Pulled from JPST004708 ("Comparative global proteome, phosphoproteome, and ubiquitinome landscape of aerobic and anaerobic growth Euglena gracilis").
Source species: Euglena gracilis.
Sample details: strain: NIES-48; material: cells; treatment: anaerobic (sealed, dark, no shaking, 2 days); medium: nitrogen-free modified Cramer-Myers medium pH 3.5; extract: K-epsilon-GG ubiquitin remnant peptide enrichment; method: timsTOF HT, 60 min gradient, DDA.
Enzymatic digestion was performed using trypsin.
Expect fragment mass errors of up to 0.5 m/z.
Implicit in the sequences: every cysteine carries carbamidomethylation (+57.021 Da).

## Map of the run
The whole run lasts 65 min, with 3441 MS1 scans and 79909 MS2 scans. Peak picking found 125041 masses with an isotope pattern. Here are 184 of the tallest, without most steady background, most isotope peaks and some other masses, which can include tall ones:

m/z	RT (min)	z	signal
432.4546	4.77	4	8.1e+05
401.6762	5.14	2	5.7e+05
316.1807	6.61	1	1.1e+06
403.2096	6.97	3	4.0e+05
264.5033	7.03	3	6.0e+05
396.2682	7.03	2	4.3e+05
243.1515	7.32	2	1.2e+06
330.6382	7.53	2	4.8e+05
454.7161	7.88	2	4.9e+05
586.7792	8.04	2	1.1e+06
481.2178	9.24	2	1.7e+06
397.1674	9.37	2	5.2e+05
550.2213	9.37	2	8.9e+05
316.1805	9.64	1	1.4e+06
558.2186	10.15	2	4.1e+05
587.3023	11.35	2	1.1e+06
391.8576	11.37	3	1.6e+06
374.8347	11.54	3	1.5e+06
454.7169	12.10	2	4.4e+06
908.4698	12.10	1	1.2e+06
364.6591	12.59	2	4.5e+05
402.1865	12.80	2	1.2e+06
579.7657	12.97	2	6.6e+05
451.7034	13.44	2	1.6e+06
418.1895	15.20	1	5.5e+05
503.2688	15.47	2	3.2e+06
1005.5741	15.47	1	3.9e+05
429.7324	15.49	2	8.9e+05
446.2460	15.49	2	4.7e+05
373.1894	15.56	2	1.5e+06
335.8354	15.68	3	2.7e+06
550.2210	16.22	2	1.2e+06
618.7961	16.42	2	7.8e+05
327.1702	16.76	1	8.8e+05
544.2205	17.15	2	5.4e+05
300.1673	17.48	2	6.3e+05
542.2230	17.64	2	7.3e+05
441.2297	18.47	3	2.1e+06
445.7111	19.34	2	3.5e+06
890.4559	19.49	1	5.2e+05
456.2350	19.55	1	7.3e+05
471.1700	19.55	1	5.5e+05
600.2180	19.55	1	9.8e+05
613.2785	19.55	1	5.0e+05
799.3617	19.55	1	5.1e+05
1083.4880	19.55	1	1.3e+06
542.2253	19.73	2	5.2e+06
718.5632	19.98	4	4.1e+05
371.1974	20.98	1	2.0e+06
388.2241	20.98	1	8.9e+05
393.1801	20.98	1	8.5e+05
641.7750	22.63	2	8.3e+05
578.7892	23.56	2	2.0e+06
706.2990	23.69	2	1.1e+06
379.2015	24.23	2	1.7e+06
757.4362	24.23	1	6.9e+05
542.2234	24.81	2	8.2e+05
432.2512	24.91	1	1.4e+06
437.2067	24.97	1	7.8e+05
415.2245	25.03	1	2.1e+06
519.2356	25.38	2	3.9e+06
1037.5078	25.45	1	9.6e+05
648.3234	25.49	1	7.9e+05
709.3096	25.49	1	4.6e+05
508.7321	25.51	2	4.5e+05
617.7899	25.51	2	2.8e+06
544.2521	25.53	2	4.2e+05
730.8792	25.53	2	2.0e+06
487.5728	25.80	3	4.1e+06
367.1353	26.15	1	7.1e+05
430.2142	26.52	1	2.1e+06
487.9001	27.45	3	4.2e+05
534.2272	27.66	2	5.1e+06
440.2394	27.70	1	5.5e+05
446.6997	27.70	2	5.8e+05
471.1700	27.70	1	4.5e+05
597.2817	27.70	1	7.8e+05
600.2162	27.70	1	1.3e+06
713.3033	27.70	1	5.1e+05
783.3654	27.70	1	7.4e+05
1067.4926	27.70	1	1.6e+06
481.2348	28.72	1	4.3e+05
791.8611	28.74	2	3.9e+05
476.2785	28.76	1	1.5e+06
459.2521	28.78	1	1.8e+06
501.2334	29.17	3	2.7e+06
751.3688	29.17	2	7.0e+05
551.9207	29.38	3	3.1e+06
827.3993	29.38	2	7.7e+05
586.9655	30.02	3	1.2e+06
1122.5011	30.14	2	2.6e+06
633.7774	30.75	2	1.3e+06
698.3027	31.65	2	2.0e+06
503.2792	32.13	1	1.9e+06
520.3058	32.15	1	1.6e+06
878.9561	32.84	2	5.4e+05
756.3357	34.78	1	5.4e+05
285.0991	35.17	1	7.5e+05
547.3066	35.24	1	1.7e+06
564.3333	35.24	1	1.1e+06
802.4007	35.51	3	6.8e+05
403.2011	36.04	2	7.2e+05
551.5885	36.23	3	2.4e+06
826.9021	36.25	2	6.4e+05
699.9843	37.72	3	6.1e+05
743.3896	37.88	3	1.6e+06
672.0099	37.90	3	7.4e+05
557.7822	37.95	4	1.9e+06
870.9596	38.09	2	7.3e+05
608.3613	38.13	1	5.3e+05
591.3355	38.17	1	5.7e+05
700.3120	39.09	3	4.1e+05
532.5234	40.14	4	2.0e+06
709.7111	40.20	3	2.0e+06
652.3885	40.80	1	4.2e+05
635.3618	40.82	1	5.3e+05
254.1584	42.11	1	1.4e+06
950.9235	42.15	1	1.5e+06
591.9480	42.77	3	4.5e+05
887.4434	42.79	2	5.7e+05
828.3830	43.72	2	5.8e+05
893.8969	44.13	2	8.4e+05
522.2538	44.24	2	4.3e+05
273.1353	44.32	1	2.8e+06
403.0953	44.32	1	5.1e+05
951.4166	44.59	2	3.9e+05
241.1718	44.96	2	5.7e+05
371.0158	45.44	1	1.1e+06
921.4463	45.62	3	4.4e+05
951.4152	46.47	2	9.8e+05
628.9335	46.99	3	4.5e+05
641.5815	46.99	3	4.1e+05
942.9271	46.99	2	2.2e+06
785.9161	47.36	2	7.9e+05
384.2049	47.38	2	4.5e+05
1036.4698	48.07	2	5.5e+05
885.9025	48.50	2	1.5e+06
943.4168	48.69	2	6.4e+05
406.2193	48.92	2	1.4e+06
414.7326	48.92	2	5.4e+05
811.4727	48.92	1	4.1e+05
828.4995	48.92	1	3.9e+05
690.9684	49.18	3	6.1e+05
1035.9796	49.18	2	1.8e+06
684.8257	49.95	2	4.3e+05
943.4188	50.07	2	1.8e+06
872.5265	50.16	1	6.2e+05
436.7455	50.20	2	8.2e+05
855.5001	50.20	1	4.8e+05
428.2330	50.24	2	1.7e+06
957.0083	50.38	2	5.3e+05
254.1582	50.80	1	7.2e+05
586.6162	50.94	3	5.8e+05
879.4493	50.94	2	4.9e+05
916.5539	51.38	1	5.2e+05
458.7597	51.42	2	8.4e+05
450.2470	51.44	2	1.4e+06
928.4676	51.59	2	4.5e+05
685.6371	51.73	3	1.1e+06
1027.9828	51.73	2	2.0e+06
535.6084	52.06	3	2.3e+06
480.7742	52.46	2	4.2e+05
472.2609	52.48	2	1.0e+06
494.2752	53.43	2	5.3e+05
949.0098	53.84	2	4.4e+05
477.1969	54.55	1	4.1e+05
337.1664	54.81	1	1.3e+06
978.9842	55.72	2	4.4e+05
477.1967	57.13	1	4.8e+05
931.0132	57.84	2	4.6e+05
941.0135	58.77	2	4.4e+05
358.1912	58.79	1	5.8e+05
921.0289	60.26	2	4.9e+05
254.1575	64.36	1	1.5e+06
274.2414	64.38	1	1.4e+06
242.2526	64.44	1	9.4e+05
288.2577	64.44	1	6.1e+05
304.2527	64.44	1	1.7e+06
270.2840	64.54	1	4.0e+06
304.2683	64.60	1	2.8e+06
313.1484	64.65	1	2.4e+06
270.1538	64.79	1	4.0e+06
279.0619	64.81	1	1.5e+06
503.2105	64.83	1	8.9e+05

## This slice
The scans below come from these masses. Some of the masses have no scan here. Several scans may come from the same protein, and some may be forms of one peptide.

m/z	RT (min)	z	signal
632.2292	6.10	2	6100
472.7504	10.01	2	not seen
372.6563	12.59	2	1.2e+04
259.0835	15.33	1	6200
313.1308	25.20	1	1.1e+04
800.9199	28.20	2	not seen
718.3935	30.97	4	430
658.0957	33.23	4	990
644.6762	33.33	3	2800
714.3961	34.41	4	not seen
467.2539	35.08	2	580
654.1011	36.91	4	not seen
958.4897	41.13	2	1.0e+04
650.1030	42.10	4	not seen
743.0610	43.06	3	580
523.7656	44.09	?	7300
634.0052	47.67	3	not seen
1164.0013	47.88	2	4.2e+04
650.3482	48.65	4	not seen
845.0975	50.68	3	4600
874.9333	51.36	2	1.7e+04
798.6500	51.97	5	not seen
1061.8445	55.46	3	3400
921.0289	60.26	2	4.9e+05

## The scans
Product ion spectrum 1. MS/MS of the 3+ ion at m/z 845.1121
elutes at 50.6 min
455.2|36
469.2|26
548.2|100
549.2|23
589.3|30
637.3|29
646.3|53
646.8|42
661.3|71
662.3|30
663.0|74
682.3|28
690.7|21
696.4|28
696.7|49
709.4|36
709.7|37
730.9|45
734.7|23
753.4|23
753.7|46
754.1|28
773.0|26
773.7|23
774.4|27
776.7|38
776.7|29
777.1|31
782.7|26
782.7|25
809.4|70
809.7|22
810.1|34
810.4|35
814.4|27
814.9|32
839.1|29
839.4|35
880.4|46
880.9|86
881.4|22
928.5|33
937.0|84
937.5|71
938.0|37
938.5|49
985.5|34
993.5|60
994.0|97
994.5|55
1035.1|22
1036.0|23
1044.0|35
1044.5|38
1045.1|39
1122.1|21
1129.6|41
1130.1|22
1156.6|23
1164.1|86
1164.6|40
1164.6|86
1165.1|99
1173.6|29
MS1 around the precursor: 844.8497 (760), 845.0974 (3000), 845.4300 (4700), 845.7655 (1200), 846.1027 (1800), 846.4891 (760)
Matched peaks:
548.2  y(7)
994.0  b(19)^2
880.9  b(17)^2
937.0  b(18)^2
661.3  y(8)
646.3  b(12)^2
730.9  b(14)^2
1129.6  b(23)^2
1044.5  b(20)^2
839.4  parent-18^3
589.3  b(11)^2
662.3  y(8) iso1
1173.6  b(24)^2
774.4  y(9)
814.4  b(16)-18^2
773.7  b(15)^2
549.2  y(7) iso1
1035.1  b(20)-18^2
Potential peptides:
1. SPLVNLSEHLSNPASVNILTGGGSVA: very likely

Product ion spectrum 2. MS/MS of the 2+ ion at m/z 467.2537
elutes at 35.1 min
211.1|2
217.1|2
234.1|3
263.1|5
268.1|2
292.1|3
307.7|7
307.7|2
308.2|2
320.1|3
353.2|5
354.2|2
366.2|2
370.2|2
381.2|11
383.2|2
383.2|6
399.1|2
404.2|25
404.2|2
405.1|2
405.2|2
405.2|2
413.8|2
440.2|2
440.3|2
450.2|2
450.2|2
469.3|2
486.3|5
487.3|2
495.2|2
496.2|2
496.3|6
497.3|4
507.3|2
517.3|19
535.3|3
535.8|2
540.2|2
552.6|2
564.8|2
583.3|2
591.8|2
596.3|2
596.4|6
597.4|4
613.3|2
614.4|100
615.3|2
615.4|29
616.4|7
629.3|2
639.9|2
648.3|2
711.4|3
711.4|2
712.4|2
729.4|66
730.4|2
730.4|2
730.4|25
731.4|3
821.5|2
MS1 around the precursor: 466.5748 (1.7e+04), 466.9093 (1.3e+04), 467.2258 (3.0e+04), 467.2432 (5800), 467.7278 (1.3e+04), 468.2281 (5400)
Matched peaks:
614.4  y(6)
729.4  y(7)
404.2  y(4)
517.3  y(5)
307.7  y(6)^2
596.4  y(6)-18
234.1  y(2)
320.1  b(3)
292.1  a(3)
711.4  y(7)-18
399.1  b(4)-18
730.4  y(7) iso1
615.3  y(6) iso1
Potential peptides:
1. GFDPLGLSK: near certain

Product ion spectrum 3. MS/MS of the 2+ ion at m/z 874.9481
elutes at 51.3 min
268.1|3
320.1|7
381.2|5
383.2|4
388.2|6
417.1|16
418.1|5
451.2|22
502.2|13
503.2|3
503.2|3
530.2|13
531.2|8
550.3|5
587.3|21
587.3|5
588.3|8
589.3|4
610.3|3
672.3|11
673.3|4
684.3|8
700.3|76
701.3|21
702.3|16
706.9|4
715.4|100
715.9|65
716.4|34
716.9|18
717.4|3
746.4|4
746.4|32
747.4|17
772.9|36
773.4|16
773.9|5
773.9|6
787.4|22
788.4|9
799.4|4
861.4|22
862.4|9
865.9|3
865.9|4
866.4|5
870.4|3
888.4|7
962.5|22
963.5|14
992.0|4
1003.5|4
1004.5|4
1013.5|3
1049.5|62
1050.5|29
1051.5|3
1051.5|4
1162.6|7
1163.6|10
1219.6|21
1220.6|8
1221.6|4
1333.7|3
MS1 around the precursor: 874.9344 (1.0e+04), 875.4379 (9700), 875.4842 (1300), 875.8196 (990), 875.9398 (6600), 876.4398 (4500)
Matched peaks:
715.4  y(13)^2
700.3  b(7)
1049.5  y(9)
772.9  y(14)^2
746.4  y(6)
1050.5  y(9) iso1
962.5  y(8)
861.4  y(7)
787.4  b(8)
451.2  y(3)
701.3  b(7) iso1
1219.6  y(11)
587.3  b(6)
747.4  y(6) iso1
417.1  b(4)
963.5  y(8) iso1
530.2  b(5)
502.2  a(5)
672.3  a(7)
862.4  y(7) iso1
788.4  b(8) iso1
1220.6  y(11) iso1
320.1  b(3)
1162.6  y(10)
888.4  b(9)
550.3  y(4)
418.1  b(4) iso1
1003.5  b(10)
865.9  parent-18^2
610.3  y(11)^2
870.4  b(9)-18
Potential peptides:
1. GFDPLGLSTDPVVFER: near certain

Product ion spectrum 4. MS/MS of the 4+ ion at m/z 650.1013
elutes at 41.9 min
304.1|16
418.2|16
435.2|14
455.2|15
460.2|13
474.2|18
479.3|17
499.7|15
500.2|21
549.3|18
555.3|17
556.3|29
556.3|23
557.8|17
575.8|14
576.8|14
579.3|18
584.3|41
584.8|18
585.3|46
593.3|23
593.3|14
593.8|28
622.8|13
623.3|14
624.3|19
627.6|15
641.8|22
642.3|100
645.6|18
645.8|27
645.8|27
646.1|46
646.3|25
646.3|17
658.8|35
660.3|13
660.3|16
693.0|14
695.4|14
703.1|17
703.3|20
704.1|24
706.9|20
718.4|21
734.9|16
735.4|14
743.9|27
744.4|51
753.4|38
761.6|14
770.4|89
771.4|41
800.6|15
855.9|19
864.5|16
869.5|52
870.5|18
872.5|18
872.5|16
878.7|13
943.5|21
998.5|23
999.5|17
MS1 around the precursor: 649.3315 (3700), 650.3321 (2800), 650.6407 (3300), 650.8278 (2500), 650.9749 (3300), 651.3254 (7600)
Matched peaks:
642.3  y(6)
770.4  y(7)
869.5  y(8)
744.4  b(14)^2
771.4  y(7) iso1
658.8  b(12)^2
645.8  parent-18^4
593.3  b(11)^2
998.5  y(9)
624.3  y(6)-18
870.5  y(8) iso1
555.3  y(5)
557.8  b(10)^2
999.5  y(9) iso1
418.2  y(4)
864.5  b(8)-18
800.6  b(15)^2
Potential peptides:
1. EIKNGRLAMTAMLGLEVQSHITGK: toss-up
2. EIKNGRLAMTAMLGLEVQSHLTGK: toss-up
Leucine and isoleucine cannot be told apart here.

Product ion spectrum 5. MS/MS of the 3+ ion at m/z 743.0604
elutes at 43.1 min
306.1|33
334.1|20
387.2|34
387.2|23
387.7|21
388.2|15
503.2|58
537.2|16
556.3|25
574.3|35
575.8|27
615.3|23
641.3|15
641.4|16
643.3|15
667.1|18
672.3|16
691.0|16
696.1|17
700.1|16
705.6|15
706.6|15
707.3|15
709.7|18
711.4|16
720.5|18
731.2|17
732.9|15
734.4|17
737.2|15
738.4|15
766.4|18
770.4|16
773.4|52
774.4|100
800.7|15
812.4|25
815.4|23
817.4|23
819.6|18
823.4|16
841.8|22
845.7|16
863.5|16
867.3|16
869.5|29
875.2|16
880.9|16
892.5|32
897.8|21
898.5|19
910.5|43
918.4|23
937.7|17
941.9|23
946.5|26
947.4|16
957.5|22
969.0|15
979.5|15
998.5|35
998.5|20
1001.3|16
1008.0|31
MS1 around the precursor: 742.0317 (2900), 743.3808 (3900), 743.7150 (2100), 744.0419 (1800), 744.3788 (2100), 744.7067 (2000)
Matched peaks:
998.5  y(9)
869.5  y(8)
946.5  b(9)
556.3  y(10)^2
615.3  b(12)^2 or a(6)
815.4  b(8)
770.4  y(7)
641.4  y(12)^2
947.4  b(9) iso1
643.3  b(6)
737.2  parent-18^3
Potential peptides:
1. NGRLAMTAMLGLEVQSHITGK: toss-up
2. NGRLAMTAMLGLEVQSHLTGK: toss-up
Leucine and isoleucine cannot be told apart here.

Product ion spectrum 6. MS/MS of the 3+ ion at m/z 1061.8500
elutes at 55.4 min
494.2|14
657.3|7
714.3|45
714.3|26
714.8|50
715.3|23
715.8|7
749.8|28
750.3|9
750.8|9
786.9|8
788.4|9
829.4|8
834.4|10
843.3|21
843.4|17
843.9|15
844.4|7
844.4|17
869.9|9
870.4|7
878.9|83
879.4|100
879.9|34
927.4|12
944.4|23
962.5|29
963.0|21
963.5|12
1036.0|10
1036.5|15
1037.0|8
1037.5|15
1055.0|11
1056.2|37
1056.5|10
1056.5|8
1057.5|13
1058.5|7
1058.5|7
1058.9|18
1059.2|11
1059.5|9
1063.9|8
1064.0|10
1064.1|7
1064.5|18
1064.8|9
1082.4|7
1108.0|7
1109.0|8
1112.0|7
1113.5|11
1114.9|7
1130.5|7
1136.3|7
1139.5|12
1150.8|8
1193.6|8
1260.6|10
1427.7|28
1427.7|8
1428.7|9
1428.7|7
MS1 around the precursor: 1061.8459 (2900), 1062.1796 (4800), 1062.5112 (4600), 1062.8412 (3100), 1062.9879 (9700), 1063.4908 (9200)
Matched peaks:
879.4  b(15)^2
714.8  y(12)^2
1056.2  parent-18^3
749.8  y(13)^2
1427.7  y(12)
944.4  y(8)
843.3  y(7)
1064.5  b(18)^2
843.9  b(14)^2
1036.5  y(18)^2
494.2  y(4)
1057.5  y(9)
927.4  b(8) or b(16)^2
1055.0  b(18)-18^2
1113.5  b(9)
834.4  b(14)-18^2
1260.6  b(10)
869.9  b(15)-18^2
786.9  b(13)^2
1058.5  y(9) iso1
657.3  y(5)
Potential peptides:
1. TQSEDRPLWFPNTLAPSWLTGEYFGDR: very likely

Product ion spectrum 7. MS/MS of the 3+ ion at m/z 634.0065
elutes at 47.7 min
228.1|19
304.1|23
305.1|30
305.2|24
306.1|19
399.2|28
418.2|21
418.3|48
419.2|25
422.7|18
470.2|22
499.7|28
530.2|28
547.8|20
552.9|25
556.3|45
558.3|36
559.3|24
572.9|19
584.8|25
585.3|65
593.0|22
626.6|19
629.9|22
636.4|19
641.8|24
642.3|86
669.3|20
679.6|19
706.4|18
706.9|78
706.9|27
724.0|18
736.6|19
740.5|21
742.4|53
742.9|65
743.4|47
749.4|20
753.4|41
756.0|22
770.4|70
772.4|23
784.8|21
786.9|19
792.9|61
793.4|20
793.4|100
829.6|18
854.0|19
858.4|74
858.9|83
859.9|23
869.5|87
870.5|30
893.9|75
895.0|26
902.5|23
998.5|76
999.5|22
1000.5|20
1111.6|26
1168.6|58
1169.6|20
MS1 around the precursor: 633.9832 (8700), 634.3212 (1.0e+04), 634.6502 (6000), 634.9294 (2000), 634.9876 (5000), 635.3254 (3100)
Matched peaks:
793.4  y(15)^2
869.5  y(8)
642.3  y(6)
858.9  y(16)^2
706.9  y(13)^2
998.5  y(9)
893.9  y(17)^2
770.4  y(7)
742.9  y(14)^2
585.3  y(11)^2
1168.6  y(11)
418.3  y(4)
556.3  y(10)^2
305.1  y(3)
870.5  y(8) iso1
399.2  b(4)-18
499.7  y(9)^2
1111.6  y(10)
641.8  y(12)^2
902.5  b(9)
999.5  y(9) iso1
470.2  b(5)-18
629.9  b(12)^2
1169.6  y(11) iso1
572.9  y(16)^3
Potential peptides:
1. LAMTAMLGLEVQSHITGK: toss-up
2. LAMTAMLGLEVQSHLTGK: toss-up
Leucine and isoleucine cannot be told apart here.

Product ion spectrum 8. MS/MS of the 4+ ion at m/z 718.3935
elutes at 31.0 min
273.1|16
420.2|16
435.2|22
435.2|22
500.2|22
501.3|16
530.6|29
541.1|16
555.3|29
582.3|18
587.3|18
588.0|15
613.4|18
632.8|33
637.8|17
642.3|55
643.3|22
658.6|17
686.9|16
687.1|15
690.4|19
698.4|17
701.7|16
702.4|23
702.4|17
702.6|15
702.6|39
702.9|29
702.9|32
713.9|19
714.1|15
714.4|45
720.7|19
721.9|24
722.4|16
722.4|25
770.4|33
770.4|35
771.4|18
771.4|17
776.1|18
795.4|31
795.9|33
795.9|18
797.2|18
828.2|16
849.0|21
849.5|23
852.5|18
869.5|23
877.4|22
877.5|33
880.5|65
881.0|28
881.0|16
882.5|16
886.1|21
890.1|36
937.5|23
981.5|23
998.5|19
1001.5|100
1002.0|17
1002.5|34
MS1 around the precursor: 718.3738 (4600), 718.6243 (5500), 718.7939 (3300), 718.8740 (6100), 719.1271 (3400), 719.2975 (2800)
Matched peaks:
1001.5  b(18)^2
880.5  b(16)^2
642.3  y(6)
890.1  b(24)^3
770.4  y(7)
795.9  b(14)^2
877.5  y(24)^3
555.3  y(5)
722.4  b(13)^2
869.5  y(8)
981.5  y(9)-17
937.5  b(17)^2
643.3  y(6) iso1
435.2  y(8)^2
998.5  y(9)
771.4  y(7) iso1
852.5  y(8)-17 or b(15)^2
Potential peptides:
1. LKEIKNGRLAM(+15.99)TAM(+15.99)LGLEVQSHITGK: toss-up
2. LKEIKNGRLAM(+15.99)TAM(+15.99)LGLEVQSHLTGK: toss-up
Leucine and isoleucine cannot be told apart here.

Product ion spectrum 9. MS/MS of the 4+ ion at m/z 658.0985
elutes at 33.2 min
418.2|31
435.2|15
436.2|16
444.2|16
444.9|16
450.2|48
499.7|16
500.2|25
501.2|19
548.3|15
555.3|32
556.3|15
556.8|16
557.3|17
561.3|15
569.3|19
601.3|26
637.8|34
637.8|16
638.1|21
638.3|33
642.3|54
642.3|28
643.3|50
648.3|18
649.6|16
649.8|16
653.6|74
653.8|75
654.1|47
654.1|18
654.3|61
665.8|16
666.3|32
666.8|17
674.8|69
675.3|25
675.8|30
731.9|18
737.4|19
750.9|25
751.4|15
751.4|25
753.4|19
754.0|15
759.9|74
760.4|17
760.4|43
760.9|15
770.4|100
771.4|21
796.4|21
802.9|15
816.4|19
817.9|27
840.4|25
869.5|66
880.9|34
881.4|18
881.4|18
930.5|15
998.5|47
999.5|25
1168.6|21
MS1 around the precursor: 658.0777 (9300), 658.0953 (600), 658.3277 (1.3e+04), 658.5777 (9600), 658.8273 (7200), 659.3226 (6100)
Matched peaks:
770.4  y(7)
653.8  parent-18^4
759.9  b(14)^2
674.8  b(12)^2
869.5  y(8)
642.3  y(6)
450.2  b(12)^3
998.5  y(9)
880.9  b(16)^2
555.3  y(5)
418.2  y(4)
999.5  y(9) iso1
750.9  y(14)^2 or b(14)-18^2
771.4  y(7) iso1
1168.6  y(11)
753.4  y(7)-17
816.4  b(15)^2
731.9  b(13)^2
499.7  y(9)^2
665.8  b(12)-18^2
556.3  y(5) iso1
930.5  b(17)^2
435.2  y(8)^2
Potential peptides:
1. EIKNGRLAM(+15.99)TAM(+15.99)LGLEVQSHITGK: toss-up
2. EIKNGRLAM(+15.99)TAM(+15.99)LGLEVQSHLTGK: toss-up
Leucine and isoleucine cannot be told apart here.

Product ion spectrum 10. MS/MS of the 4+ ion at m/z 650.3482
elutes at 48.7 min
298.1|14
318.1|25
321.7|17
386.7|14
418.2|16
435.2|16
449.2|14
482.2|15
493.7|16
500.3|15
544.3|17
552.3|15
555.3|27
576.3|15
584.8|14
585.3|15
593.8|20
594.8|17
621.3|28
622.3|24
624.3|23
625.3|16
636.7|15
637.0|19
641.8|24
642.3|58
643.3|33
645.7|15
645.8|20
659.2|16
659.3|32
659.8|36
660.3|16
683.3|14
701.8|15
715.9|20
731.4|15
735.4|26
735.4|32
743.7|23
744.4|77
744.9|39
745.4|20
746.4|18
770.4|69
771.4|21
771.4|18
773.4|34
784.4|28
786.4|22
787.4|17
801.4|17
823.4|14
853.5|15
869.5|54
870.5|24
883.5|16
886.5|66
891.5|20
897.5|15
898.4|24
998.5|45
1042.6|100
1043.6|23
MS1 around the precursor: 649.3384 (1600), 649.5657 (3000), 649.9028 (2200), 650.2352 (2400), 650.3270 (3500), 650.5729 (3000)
Matched peaks:
744.4  b(14)^2
770.4  y(7)
642.3  y(6)
869.5  y(8)
998.5  y(9)
659.8  b(12)^2
643.3  y(6) iso1
735.4  b(14)-18^2
555.3  y(5)
870.5  y(8) iso1
641.8  y(12)^2
624.3  y(6)-18
771.4  y(7) iso1
593.8  b(11)^2
645.8  parent-18^4
715.9  b(13)^2
801.4  b(15)^2
321.7  y(6)^2
883.5  b(8)
435.2  y(8)^2
418.2  y(4)
Potential peptides:
1. EIKN(+0.98)GRLAMTAMLGLEVQSHITGK: toss-up
2. EIKN(+0.98)GRLAMTAMLGLEVQSHLTGK: toss-up
Leucine and isoleucine cannot be told apart here.

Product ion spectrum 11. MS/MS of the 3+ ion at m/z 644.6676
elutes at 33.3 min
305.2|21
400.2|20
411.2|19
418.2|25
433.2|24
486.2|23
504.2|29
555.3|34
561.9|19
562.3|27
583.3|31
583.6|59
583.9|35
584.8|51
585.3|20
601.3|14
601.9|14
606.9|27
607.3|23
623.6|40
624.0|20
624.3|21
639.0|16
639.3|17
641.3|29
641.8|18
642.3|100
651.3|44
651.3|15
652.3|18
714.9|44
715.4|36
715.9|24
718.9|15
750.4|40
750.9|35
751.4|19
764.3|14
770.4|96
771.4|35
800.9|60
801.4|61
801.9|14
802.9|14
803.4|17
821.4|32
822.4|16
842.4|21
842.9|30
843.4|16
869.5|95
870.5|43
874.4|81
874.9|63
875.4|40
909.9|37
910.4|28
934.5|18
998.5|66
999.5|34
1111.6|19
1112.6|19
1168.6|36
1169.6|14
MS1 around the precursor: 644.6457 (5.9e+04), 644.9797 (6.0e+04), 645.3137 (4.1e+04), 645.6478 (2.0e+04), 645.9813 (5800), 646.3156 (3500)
Matched peaks:
642.3  y(6)
770.4  y(7)
869.5  y(8)
874.4  y(16)^2
998.5  y(9)
801.4  y(15)^2
583.6  y(16)^3
651.3  b(6)
714.9  y(13)^2
870.5  y(8) iso1
750.4  y(14)^2
909.9  y(17)^2
1168.6  y(11)
771.4  y(7) iso1
999.5  y(9) iso1
555.3  y(5)
821.4  b(8)
641.3  y(12)^2
504.2  b(5)
418.2  y(4)
433.2  b(4)
607.3  y(17)^3
486.2  b(5)-18
305.2  y(3)
624.3  y(6)-18
400.2  y(4)-18
585.3  y(11)^2
1111.6  y(10)
934.5  b(9)
803.4  b(8)-18
822.4  b(8) iso1
639.0  parent-18^3
764.3  b(7)
1169.6  y(11) iso1
Potential peptides:
1. LAM(+15.99)TAM(+15.99)LGLEVQSHITGK: toss-up
2. LAM(+15.99)TAM(+15.99)LGLEVQSHLTGK: toss-up
Leucine and isoleucine cannot be told apart here.

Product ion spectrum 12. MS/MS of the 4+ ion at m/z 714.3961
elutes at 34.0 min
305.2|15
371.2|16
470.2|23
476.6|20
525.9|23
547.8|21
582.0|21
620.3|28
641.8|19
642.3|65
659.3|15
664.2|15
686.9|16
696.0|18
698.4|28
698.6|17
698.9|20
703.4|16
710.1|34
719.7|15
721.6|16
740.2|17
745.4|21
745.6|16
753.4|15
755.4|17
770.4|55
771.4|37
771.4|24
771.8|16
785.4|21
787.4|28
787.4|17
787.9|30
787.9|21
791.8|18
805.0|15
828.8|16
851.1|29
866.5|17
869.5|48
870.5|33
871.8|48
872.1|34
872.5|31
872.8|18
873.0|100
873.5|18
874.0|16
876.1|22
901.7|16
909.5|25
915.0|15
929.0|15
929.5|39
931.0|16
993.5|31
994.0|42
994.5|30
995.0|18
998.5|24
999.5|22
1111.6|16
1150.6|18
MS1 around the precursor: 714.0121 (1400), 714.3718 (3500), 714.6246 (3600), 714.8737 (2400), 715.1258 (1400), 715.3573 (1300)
Matched peaks:
873.0  b(16)^2
642.3  y(6)
770.4  y(7)
869.5  y(8)
994.0  b(18)^2
929.5  b(17)^2
710.1  parent-18^4
872.1  y(24)^3
870.5  y(8) iso1
787.9  b(14)^2
998.5  y(9)
470.2  b(8)^2
1150.6  b(21)^2 or y(11)-18
866.5  y(16)^2
1111.6  y(10)
371.2  b(3)
753.4  y(7)-17
305.2  y(3)
Potential peptides:
1. LKEIKNGRLAM(+15.99)TAMLGLEVQSHITGK: toss-up
2. LKEIKNGRLAM(+15.99)TAMLGLEVQSHLTGK: toss-up
3. LKEIKNGRLAMTAM(+15.99)LGLEVQSHITGK: long shot

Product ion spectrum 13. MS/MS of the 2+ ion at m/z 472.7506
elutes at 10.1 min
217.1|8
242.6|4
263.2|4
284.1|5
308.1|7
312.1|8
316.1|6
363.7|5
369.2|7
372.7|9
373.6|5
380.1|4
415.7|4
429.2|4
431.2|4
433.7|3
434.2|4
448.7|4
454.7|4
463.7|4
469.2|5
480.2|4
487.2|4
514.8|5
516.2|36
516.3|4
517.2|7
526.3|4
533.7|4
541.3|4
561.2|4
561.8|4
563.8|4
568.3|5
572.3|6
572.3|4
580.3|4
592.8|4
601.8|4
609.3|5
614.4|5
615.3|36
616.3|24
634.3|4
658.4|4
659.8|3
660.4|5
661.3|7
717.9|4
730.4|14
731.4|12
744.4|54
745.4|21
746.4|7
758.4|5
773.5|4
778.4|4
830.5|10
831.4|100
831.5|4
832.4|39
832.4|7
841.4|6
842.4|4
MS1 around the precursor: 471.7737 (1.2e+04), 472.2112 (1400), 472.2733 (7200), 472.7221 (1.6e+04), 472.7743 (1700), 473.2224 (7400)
Matched peaks:
831.4  y(7)
744.4  y(6)
516.2  y(4)
615.3  y(5)
745.4  y(6) iso1
372.7  y(6)^2
312.1  b(3)-18
369.2  y(3)
429.2  b(4)
Potential peptides:
1. ISEVFHGR: near certain

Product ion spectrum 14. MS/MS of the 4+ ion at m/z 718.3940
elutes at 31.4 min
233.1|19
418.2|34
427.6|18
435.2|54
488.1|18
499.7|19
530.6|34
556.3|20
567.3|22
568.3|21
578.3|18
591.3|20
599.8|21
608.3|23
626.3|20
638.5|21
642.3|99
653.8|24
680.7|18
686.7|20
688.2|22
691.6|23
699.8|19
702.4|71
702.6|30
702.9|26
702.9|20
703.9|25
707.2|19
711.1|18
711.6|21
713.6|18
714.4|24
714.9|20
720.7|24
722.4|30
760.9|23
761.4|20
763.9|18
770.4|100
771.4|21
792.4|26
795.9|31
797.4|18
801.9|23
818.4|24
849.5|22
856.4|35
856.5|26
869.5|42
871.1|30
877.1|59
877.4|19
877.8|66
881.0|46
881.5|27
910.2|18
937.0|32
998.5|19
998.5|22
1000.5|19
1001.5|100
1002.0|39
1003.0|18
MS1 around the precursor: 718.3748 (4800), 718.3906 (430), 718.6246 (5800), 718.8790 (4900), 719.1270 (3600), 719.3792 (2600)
Matched peaks:
1001.5  b(18)^2
770.4  y(7)
642.3  y(6)
435.2  y(8)^2
881.0  b(16)^2
869.5  y(8)
856.4  b(23)^3
418.2  y(4)
937.0  b(17)^2
795.9  b(14)^2
722.4  b(13)^2
998.5  y(9)
771.4  y(7) iso1
556.3  y(10)^2
714.9  y(13)^2
910.2  y(17)^2
Potential peptides:
1. LKEIKNGRLAM(+15.99)TAM(+15.99)LGLEVQSHITGK: toss-up
2. LKEIKNGRLAM(+15.99)TAM(+15.99)LGLEVQSHLTGK: toss-up
Leucine and isoleucine cannot be told apart here.

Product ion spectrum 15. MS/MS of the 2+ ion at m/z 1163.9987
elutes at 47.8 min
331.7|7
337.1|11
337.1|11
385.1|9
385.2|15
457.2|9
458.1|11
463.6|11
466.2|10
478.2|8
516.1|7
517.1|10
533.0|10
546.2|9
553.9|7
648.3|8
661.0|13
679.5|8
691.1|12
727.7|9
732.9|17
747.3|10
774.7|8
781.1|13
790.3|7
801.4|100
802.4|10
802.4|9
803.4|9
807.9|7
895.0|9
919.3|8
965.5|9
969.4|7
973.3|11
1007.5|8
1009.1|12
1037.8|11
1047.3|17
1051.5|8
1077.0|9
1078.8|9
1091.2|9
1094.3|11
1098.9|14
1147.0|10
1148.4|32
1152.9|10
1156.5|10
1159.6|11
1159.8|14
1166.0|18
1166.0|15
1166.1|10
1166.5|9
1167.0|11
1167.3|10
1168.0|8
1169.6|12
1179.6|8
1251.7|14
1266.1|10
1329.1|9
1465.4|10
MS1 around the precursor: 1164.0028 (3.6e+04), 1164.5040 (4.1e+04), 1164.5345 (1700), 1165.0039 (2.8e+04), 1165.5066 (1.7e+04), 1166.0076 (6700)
Matched peaks:
801.4  y(7)
1148.4  b(11)
385.2  y(3)
747.3  b(7)-17
802.4  y(7) iso1
1179.6  y(10)
1051.5  y(9)
478.2  b(4)
919.3  b(9)-17
Potential peptides:
1. GFSWNGDDGPDQSYPGFDPLR: very likely

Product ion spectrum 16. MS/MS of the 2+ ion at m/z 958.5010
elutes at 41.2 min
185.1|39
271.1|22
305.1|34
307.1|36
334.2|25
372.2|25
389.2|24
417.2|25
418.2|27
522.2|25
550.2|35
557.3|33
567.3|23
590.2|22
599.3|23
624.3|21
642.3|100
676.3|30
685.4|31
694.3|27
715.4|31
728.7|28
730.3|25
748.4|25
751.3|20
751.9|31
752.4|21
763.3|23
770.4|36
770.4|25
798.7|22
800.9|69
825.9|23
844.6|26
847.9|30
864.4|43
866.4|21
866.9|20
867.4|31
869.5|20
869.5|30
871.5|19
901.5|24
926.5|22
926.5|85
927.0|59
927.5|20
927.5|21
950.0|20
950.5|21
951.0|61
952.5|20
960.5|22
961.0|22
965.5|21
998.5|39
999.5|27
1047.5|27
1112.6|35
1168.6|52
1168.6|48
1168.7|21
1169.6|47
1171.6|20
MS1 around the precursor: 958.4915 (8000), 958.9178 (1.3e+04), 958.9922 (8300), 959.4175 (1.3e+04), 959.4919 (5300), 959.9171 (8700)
Matched peaks:
642.3  y(6)
800.9  y(15)^2
1168.6  y(11)
998.5  y(9)
185.1  b(2)
770.4  y(7)
305.1  y(3)
715.4  y(13)^2
869.5  y(8)
999.5  y(9) iso1
1047.5  b(10)
418.2  y(4)
417.2  b(4)
730.3  b(7)-18
748.4  b(7)
389.2  a(4)
752.4  y(7)-18
866.4  y(16)^2
Potential peptides:
1. LAMTAM(+15.99)LGLEVQSHITGK: toss-up
2. LAMTAM(+15.99)LGLEVQSHLTGK: toss-up
Leucine and isoleucine cannot be told apart here.

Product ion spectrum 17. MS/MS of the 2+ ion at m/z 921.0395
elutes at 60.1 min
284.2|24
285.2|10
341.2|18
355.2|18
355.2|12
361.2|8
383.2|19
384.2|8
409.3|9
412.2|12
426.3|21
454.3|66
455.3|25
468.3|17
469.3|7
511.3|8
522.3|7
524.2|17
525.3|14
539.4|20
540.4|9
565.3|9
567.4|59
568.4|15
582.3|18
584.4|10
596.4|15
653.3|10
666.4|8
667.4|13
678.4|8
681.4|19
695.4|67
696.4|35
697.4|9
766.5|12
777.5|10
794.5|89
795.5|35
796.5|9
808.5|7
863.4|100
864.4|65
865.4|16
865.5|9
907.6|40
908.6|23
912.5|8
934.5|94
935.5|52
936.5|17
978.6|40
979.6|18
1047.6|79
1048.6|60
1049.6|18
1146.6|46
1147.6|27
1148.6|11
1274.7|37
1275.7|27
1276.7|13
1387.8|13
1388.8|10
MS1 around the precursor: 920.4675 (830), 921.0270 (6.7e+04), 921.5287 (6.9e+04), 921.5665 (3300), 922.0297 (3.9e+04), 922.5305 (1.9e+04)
Matched peaks:
863.4  y(6)
934.5  y(7)
794.5  b(8)
1047.6  y(8)
695.4  b(7)
454.3  b(5)
864.4  y(6) iso1
1048.6  y(8) iso1
567.4  b(6)
935.5  y(7) iso1
1146.6  y(9)
907.6  b(9)
978.6  b(10)
1274.7  y(10)
795.5  b(8) iso1
696.4  b(7) iso1
1147.6  y(9) iso1
1275.7  y(10) iso1
455.3  b(5) iso1
284.2  b(3)
908.6  b(9) iso1
426.3  a(5)
539.4  a(6)
383.2  b(4)
979.6  b(10) iso1
355.2  a(4)
524.2  y(3)
568.4  b(6) iso1
1387.8  y(11)
667.4  a(7)
766.5  y(5) or a(8)
653.3  y(4)
777.5  b(8)-17
1388.8  y(11) iso1
678.4  b(7)-17
361.2  y(2)
Potential peptides:
1. LGLVALQVIAPLEYWR: near certain

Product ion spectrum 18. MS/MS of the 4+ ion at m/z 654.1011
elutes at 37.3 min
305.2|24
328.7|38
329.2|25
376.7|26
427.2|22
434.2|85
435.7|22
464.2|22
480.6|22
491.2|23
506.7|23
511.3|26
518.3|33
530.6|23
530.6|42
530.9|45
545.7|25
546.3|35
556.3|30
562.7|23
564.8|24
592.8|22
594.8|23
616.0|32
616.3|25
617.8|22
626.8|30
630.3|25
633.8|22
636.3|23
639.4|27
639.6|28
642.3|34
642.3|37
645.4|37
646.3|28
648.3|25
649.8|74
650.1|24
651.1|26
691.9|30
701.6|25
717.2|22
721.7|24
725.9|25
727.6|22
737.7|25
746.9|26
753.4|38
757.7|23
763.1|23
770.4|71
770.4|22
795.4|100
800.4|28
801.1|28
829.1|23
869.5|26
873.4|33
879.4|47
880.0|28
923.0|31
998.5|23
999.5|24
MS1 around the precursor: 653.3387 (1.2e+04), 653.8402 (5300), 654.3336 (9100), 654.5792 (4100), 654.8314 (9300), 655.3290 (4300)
Matched peaks:
649.8  parent-18^4
770.4  y(7)
642.3  y(6)
873.4  b(16)^2
923.0  b(17)^2
556.3  y(10)^2
639.6  y(18)^3
801.1  y(15)^2
869.5  y(8)
305.2  y(3)
998.5  y(9)
Potential peptides:
1. EIKNGRLAMTAM(+15.99)LGLEVQSHITGK: toss-up
2. EIKNGRLAM(+15.99)TAMLGLEVQSHITGK: long shot
3. EIKNGRLAM(+15.99)TAMLGLEVQSHLTGK: long shot

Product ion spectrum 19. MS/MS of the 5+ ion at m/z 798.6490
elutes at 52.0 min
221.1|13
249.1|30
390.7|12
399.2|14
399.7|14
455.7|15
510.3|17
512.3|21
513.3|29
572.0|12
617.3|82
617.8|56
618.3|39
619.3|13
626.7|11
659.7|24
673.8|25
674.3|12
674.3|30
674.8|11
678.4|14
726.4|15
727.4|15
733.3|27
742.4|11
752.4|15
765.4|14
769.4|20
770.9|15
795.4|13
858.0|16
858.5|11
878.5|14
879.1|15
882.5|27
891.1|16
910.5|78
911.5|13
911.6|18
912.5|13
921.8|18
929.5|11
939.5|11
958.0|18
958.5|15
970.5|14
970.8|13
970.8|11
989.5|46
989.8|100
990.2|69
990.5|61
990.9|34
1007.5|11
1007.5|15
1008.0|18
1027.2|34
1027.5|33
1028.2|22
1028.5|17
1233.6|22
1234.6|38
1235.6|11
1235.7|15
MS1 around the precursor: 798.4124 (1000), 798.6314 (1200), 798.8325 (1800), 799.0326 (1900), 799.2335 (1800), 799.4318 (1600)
Matched peaks:
989.8  y(27)^3
910.5  b(9)
1234.6  b(24)-18^2
1027.2  y(28)^3
513.3  y(4)
882.5  y(7)
512.3  b(5)
769.4  y(6)
1008.0  y(19)^2
958.0  y(18)^2
921.8  y(25)^3
510.3  y(8)^2
726.4  b(7)
455.7  b(9)^2
752.4  y(6)-17 or y(13)^2
399.2  y(3)-17 or b(8)^2
970.8  y(26)^3
911.5  b(9) iso1
221.1  b(4)^2
Potential peptides:
1. NGRLALTALLGFEVQRHVVGGSPLANLADHLQQPLQR: near certain

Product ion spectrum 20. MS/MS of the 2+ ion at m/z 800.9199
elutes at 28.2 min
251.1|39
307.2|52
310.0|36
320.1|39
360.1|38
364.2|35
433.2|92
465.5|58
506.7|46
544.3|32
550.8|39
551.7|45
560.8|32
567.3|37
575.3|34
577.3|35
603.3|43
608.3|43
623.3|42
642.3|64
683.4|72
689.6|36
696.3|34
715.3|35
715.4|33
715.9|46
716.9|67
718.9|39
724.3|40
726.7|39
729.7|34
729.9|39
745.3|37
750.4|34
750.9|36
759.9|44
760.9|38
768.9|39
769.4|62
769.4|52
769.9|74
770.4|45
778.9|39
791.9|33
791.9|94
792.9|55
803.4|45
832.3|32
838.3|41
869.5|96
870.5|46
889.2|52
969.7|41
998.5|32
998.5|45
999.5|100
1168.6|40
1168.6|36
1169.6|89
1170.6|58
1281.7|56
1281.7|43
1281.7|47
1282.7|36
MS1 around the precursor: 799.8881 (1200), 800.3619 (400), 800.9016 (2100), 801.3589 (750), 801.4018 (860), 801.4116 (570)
Matched peaks:
869.5  y(8)
791.9  parent-18^2
433.2  b(4)
642.3  y(6)
1281.7  y(12)
870.5  y(8) iso1
770.4  y(7)
998.5  y(9)
603.3  b(6)
1168.6  y(11)
320.1  b(3)
750.4  y(14)^2
Potential peptides:
1. TAM(+15.99)LGLEVQSHITGK: toss-up
2. TAM(+15.99)LGLEVQSHLTGK: toss-up
Leucine and isoleucine cannot be told apart here.

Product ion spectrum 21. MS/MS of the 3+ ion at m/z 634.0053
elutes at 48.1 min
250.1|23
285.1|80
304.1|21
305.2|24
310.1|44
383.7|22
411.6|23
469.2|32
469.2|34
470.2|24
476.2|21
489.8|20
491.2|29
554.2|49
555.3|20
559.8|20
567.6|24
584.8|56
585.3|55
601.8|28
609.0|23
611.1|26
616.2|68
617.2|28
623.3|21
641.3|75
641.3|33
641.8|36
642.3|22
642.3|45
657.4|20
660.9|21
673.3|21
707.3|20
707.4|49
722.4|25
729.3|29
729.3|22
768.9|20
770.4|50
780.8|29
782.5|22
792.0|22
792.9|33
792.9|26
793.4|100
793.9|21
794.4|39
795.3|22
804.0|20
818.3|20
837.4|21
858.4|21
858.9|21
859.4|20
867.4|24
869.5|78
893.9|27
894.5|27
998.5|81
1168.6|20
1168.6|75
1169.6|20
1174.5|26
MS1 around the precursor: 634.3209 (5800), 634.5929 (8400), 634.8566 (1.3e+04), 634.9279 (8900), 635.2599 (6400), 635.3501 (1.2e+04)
Matched peaks:
793.4  y(15)^2
998.5  y(9)
869.5  y(8)
641.3  y(12)^2
1168.6  y(11)
584.8  y(11)^2
770.4  y(7)
707.4  y(13)^2
642.3  y(6)
893.9  y(17)^2
305.2  y(3)
858.4  y(16)^2
673.3  b(13)^2
1169.6  y(11) iso1
555.3  y(5)
Potential peptides:
1. LAMTAMLGLEVQSHITGK: toss-up
2. LAMTAMLGLEVQSHLTGK: toss-up
Leucine and isoleucine cannot be told apart here.

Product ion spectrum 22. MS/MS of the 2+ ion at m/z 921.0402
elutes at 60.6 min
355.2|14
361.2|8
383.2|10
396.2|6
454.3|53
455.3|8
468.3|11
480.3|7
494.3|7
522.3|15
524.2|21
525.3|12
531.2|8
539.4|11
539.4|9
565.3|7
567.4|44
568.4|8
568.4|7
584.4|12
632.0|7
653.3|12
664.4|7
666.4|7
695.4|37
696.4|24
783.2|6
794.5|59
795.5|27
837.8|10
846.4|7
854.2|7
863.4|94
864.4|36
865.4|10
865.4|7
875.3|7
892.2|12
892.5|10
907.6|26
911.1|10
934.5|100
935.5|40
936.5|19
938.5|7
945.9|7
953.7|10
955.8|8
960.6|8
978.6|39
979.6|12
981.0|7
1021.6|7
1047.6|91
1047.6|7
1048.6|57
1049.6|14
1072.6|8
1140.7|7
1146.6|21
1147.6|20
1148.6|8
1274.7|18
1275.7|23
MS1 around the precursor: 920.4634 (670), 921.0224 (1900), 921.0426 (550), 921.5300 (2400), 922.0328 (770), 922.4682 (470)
Same precursor as scan 17 and at about the same time. Shared peaks include that scan's y(2), y(3), y(4), y(6), y(7), y(8), y(9) and y(10).
Matched peaks:
934.5  y(7)
863.4  y(6)
1047.6  y(8)
794.5  b(8)
454.3  b(5)
567.4  b(6)
935.5  y(7) iso1
978.6  b(10)
695.4  b(7)
864.4  y(6) iso1
795.5  b(8) iso1
907.6  b(9)
1146.6  y(9)
524.2  y(3)
1274.7  y(10)
355.2  a(4)
979.6  b(10) iso1
653.3  y(4)
539.4  a(6)
383.2  b(4)
455.3  b(5) iso1
568.4  b(6) iso1
960.6  b(10)-18
361.2  y(2)
846.4  y(6)-17
Potential peptides:
1. LGLVALQVIAPLEYWR: near certain

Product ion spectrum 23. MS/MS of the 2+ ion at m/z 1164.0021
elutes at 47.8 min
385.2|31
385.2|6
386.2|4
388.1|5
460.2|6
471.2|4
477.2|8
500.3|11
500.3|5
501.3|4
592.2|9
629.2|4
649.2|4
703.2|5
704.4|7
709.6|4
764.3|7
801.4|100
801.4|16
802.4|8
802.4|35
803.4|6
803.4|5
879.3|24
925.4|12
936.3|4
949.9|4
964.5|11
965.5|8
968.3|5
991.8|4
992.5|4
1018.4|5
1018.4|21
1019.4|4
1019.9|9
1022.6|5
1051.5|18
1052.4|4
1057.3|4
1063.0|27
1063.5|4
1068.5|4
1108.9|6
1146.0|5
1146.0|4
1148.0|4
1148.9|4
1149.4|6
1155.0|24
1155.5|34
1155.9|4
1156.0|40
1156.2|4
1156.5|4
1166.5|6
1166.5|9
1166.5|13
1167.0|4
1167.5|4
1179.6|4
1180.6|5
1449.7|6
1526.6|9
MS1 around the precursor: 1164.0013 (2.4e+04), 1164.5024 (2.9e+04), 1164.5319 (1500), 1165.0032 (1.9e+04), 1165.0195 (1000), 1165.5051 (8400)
The same precursor as scan 15 and at about the same time. Shared peaks include scan 15's y(3), y(7), y(9) and y(10).
Matched peaks:
801.4  y(7)
385.2  y(3)
1155.0  parent-18^2
879.3  b(8)
1018.4  y(18)^2
1051.5  y(9)
925.4  y(17)^2
964.5  y(8)
500.3  y(4)
592.2  b(5)
1526.6  b(14)
965.5  y(8) iso1
704.4  y(6)
764.3  b(7)
460.2  b(4)-18
649.2  b(6)
936.3  b(9)
1052.4  y(9) iso1
1179.6  y(10)
Potential peptides:
1. GFSWNGDDGPDQSYPGFDPLR: near certain

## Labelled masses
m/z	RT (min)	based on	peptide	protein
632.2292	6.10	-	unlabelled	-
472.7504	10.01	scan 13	ISEVFHGR	Chloroplast light-harvesting complex I protein Lhca2 (A4QPI4)
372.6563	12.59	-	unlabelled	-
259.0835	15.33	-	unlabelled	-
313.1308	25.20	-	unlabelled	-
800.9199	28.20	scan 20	TAM(+15.99)LGLEVQSHITGK (I or L uncertain)	Chloroplast light-harvesting complex I protein Lhca2 (A4QPI4)
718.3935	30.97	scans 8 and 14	LKEIKNGRLAM(+15.99)TAM(+15.99)LGLEVQSHITGK (I or L uncertain)	Chloroplast light-harvesting complex I protein Lhca2 (A4QPI4)
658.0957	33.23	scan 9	EIKNGRLAM(+15.99)TAM(+15.99)LGLEVQSHITGK (I or L uncertain)	Chloroplast light-harvesting complex I protein Lhca2 (A4QPI4)
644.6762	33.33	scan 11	LAM(+15.99)TAM(+15.99)LGLEVQSHITGK (I or L uncertain)	Chloroplast light-harvesting complex I protein Lhca2 (A4QPI4)
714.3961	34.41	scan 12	LKEIKNGRLAM(+15.99)TAMLGLEVQSHITGK (site uncertain)	Chloroplast light-harvesting complex I protein Lhca2 (A4QPI4)
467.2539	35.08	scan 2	GFDPLGLSK	a variant or close relative of Chloroplast light-harvesting complex I protein Lhca2 (A4QPI4)
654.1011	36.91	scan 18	EIKNGRLAMTAM(+15.99)LGLEVQSHITGK (site uncertain)	Chloroplast light-harvesting complex I protein Lhca2 (A4QPI4)
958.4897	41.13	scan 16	LAMTAM(+15.99)LGLEVQSHITGK (I or L uncertain)	Chloroplast light-harvesting complex I protein Lhca2 (A4QPI4)
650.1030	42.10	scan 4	EIKNGRLAMTAMLGLEVQSHITGK (I or L uncertain)	Chloroplast light-harvesting complex I protein Lhca2 (A4QPI4)
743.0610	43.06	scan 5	NGRLAMTAMLGLEVQSHITGK (I or L uncertain)	Chloroplast light-harvesting complex I protein Lhca2 (A4QPI4)
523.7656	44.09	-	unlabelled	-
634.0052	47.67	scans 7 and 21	LAMTAMLGLEVQSHITGK (I or L uncertain)	Chloroplast light-harvesting complex I protein Lhca2 (A4QPI4)
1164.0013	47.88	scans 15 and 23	GFSWNGDDGPDQSYPGFDPLR	Chloroplast light-harvesting complex I protein Lhca2 (A4QPI4)
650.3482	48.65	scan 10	EIKN(+0.98)GRLAMTAMLGLEVQSHITGK (I or L uncertain)	Chloroplast light-harvesting complex I protein Lhca2 (A4QPI4)
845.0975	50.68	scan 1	SPLVNLSEHLSNPASVNILTGGGSVA	Chloroplast light-harvesting complex I protein Lhca2 (A4QPI4)
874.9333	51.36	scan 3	GFDPLGLSTDPVVFER	Chloroplast light-harvesting complex I protein Lhca2 (A4QPI4)
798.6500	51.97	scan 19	NGRLALTALLGFEVQRHVVGGSPLANLADHLQQPLQR	a variant or close relative of Chloroplast light-harvesting complex I protein Lhca2 (A4QPI4)
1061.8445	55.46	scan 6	TQSEDRPLWFPNTLAPSWLTGEYFGDR	a variant or close relative of Chloroplast light-harvesting complex I protein Lhca2 (A4QPI4)
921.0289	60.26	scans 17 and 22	LGLVALQVIAPLEYWR	Chloroplast light-harvesting complex I protein Lhca2 (A4QPI4)

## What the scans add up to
- Scans 1, 2, 3, 4, 5, 6, 7, 8, 9, 10, 11, 12, 13, 14, 15, 16, 17, 18, 19, 20, 21, 22 and 23: 13 peptides of Chloroplast light-harvesting complex I protein Lhca2 (A4QPI4, Euglena gracilis) or of its close relatives.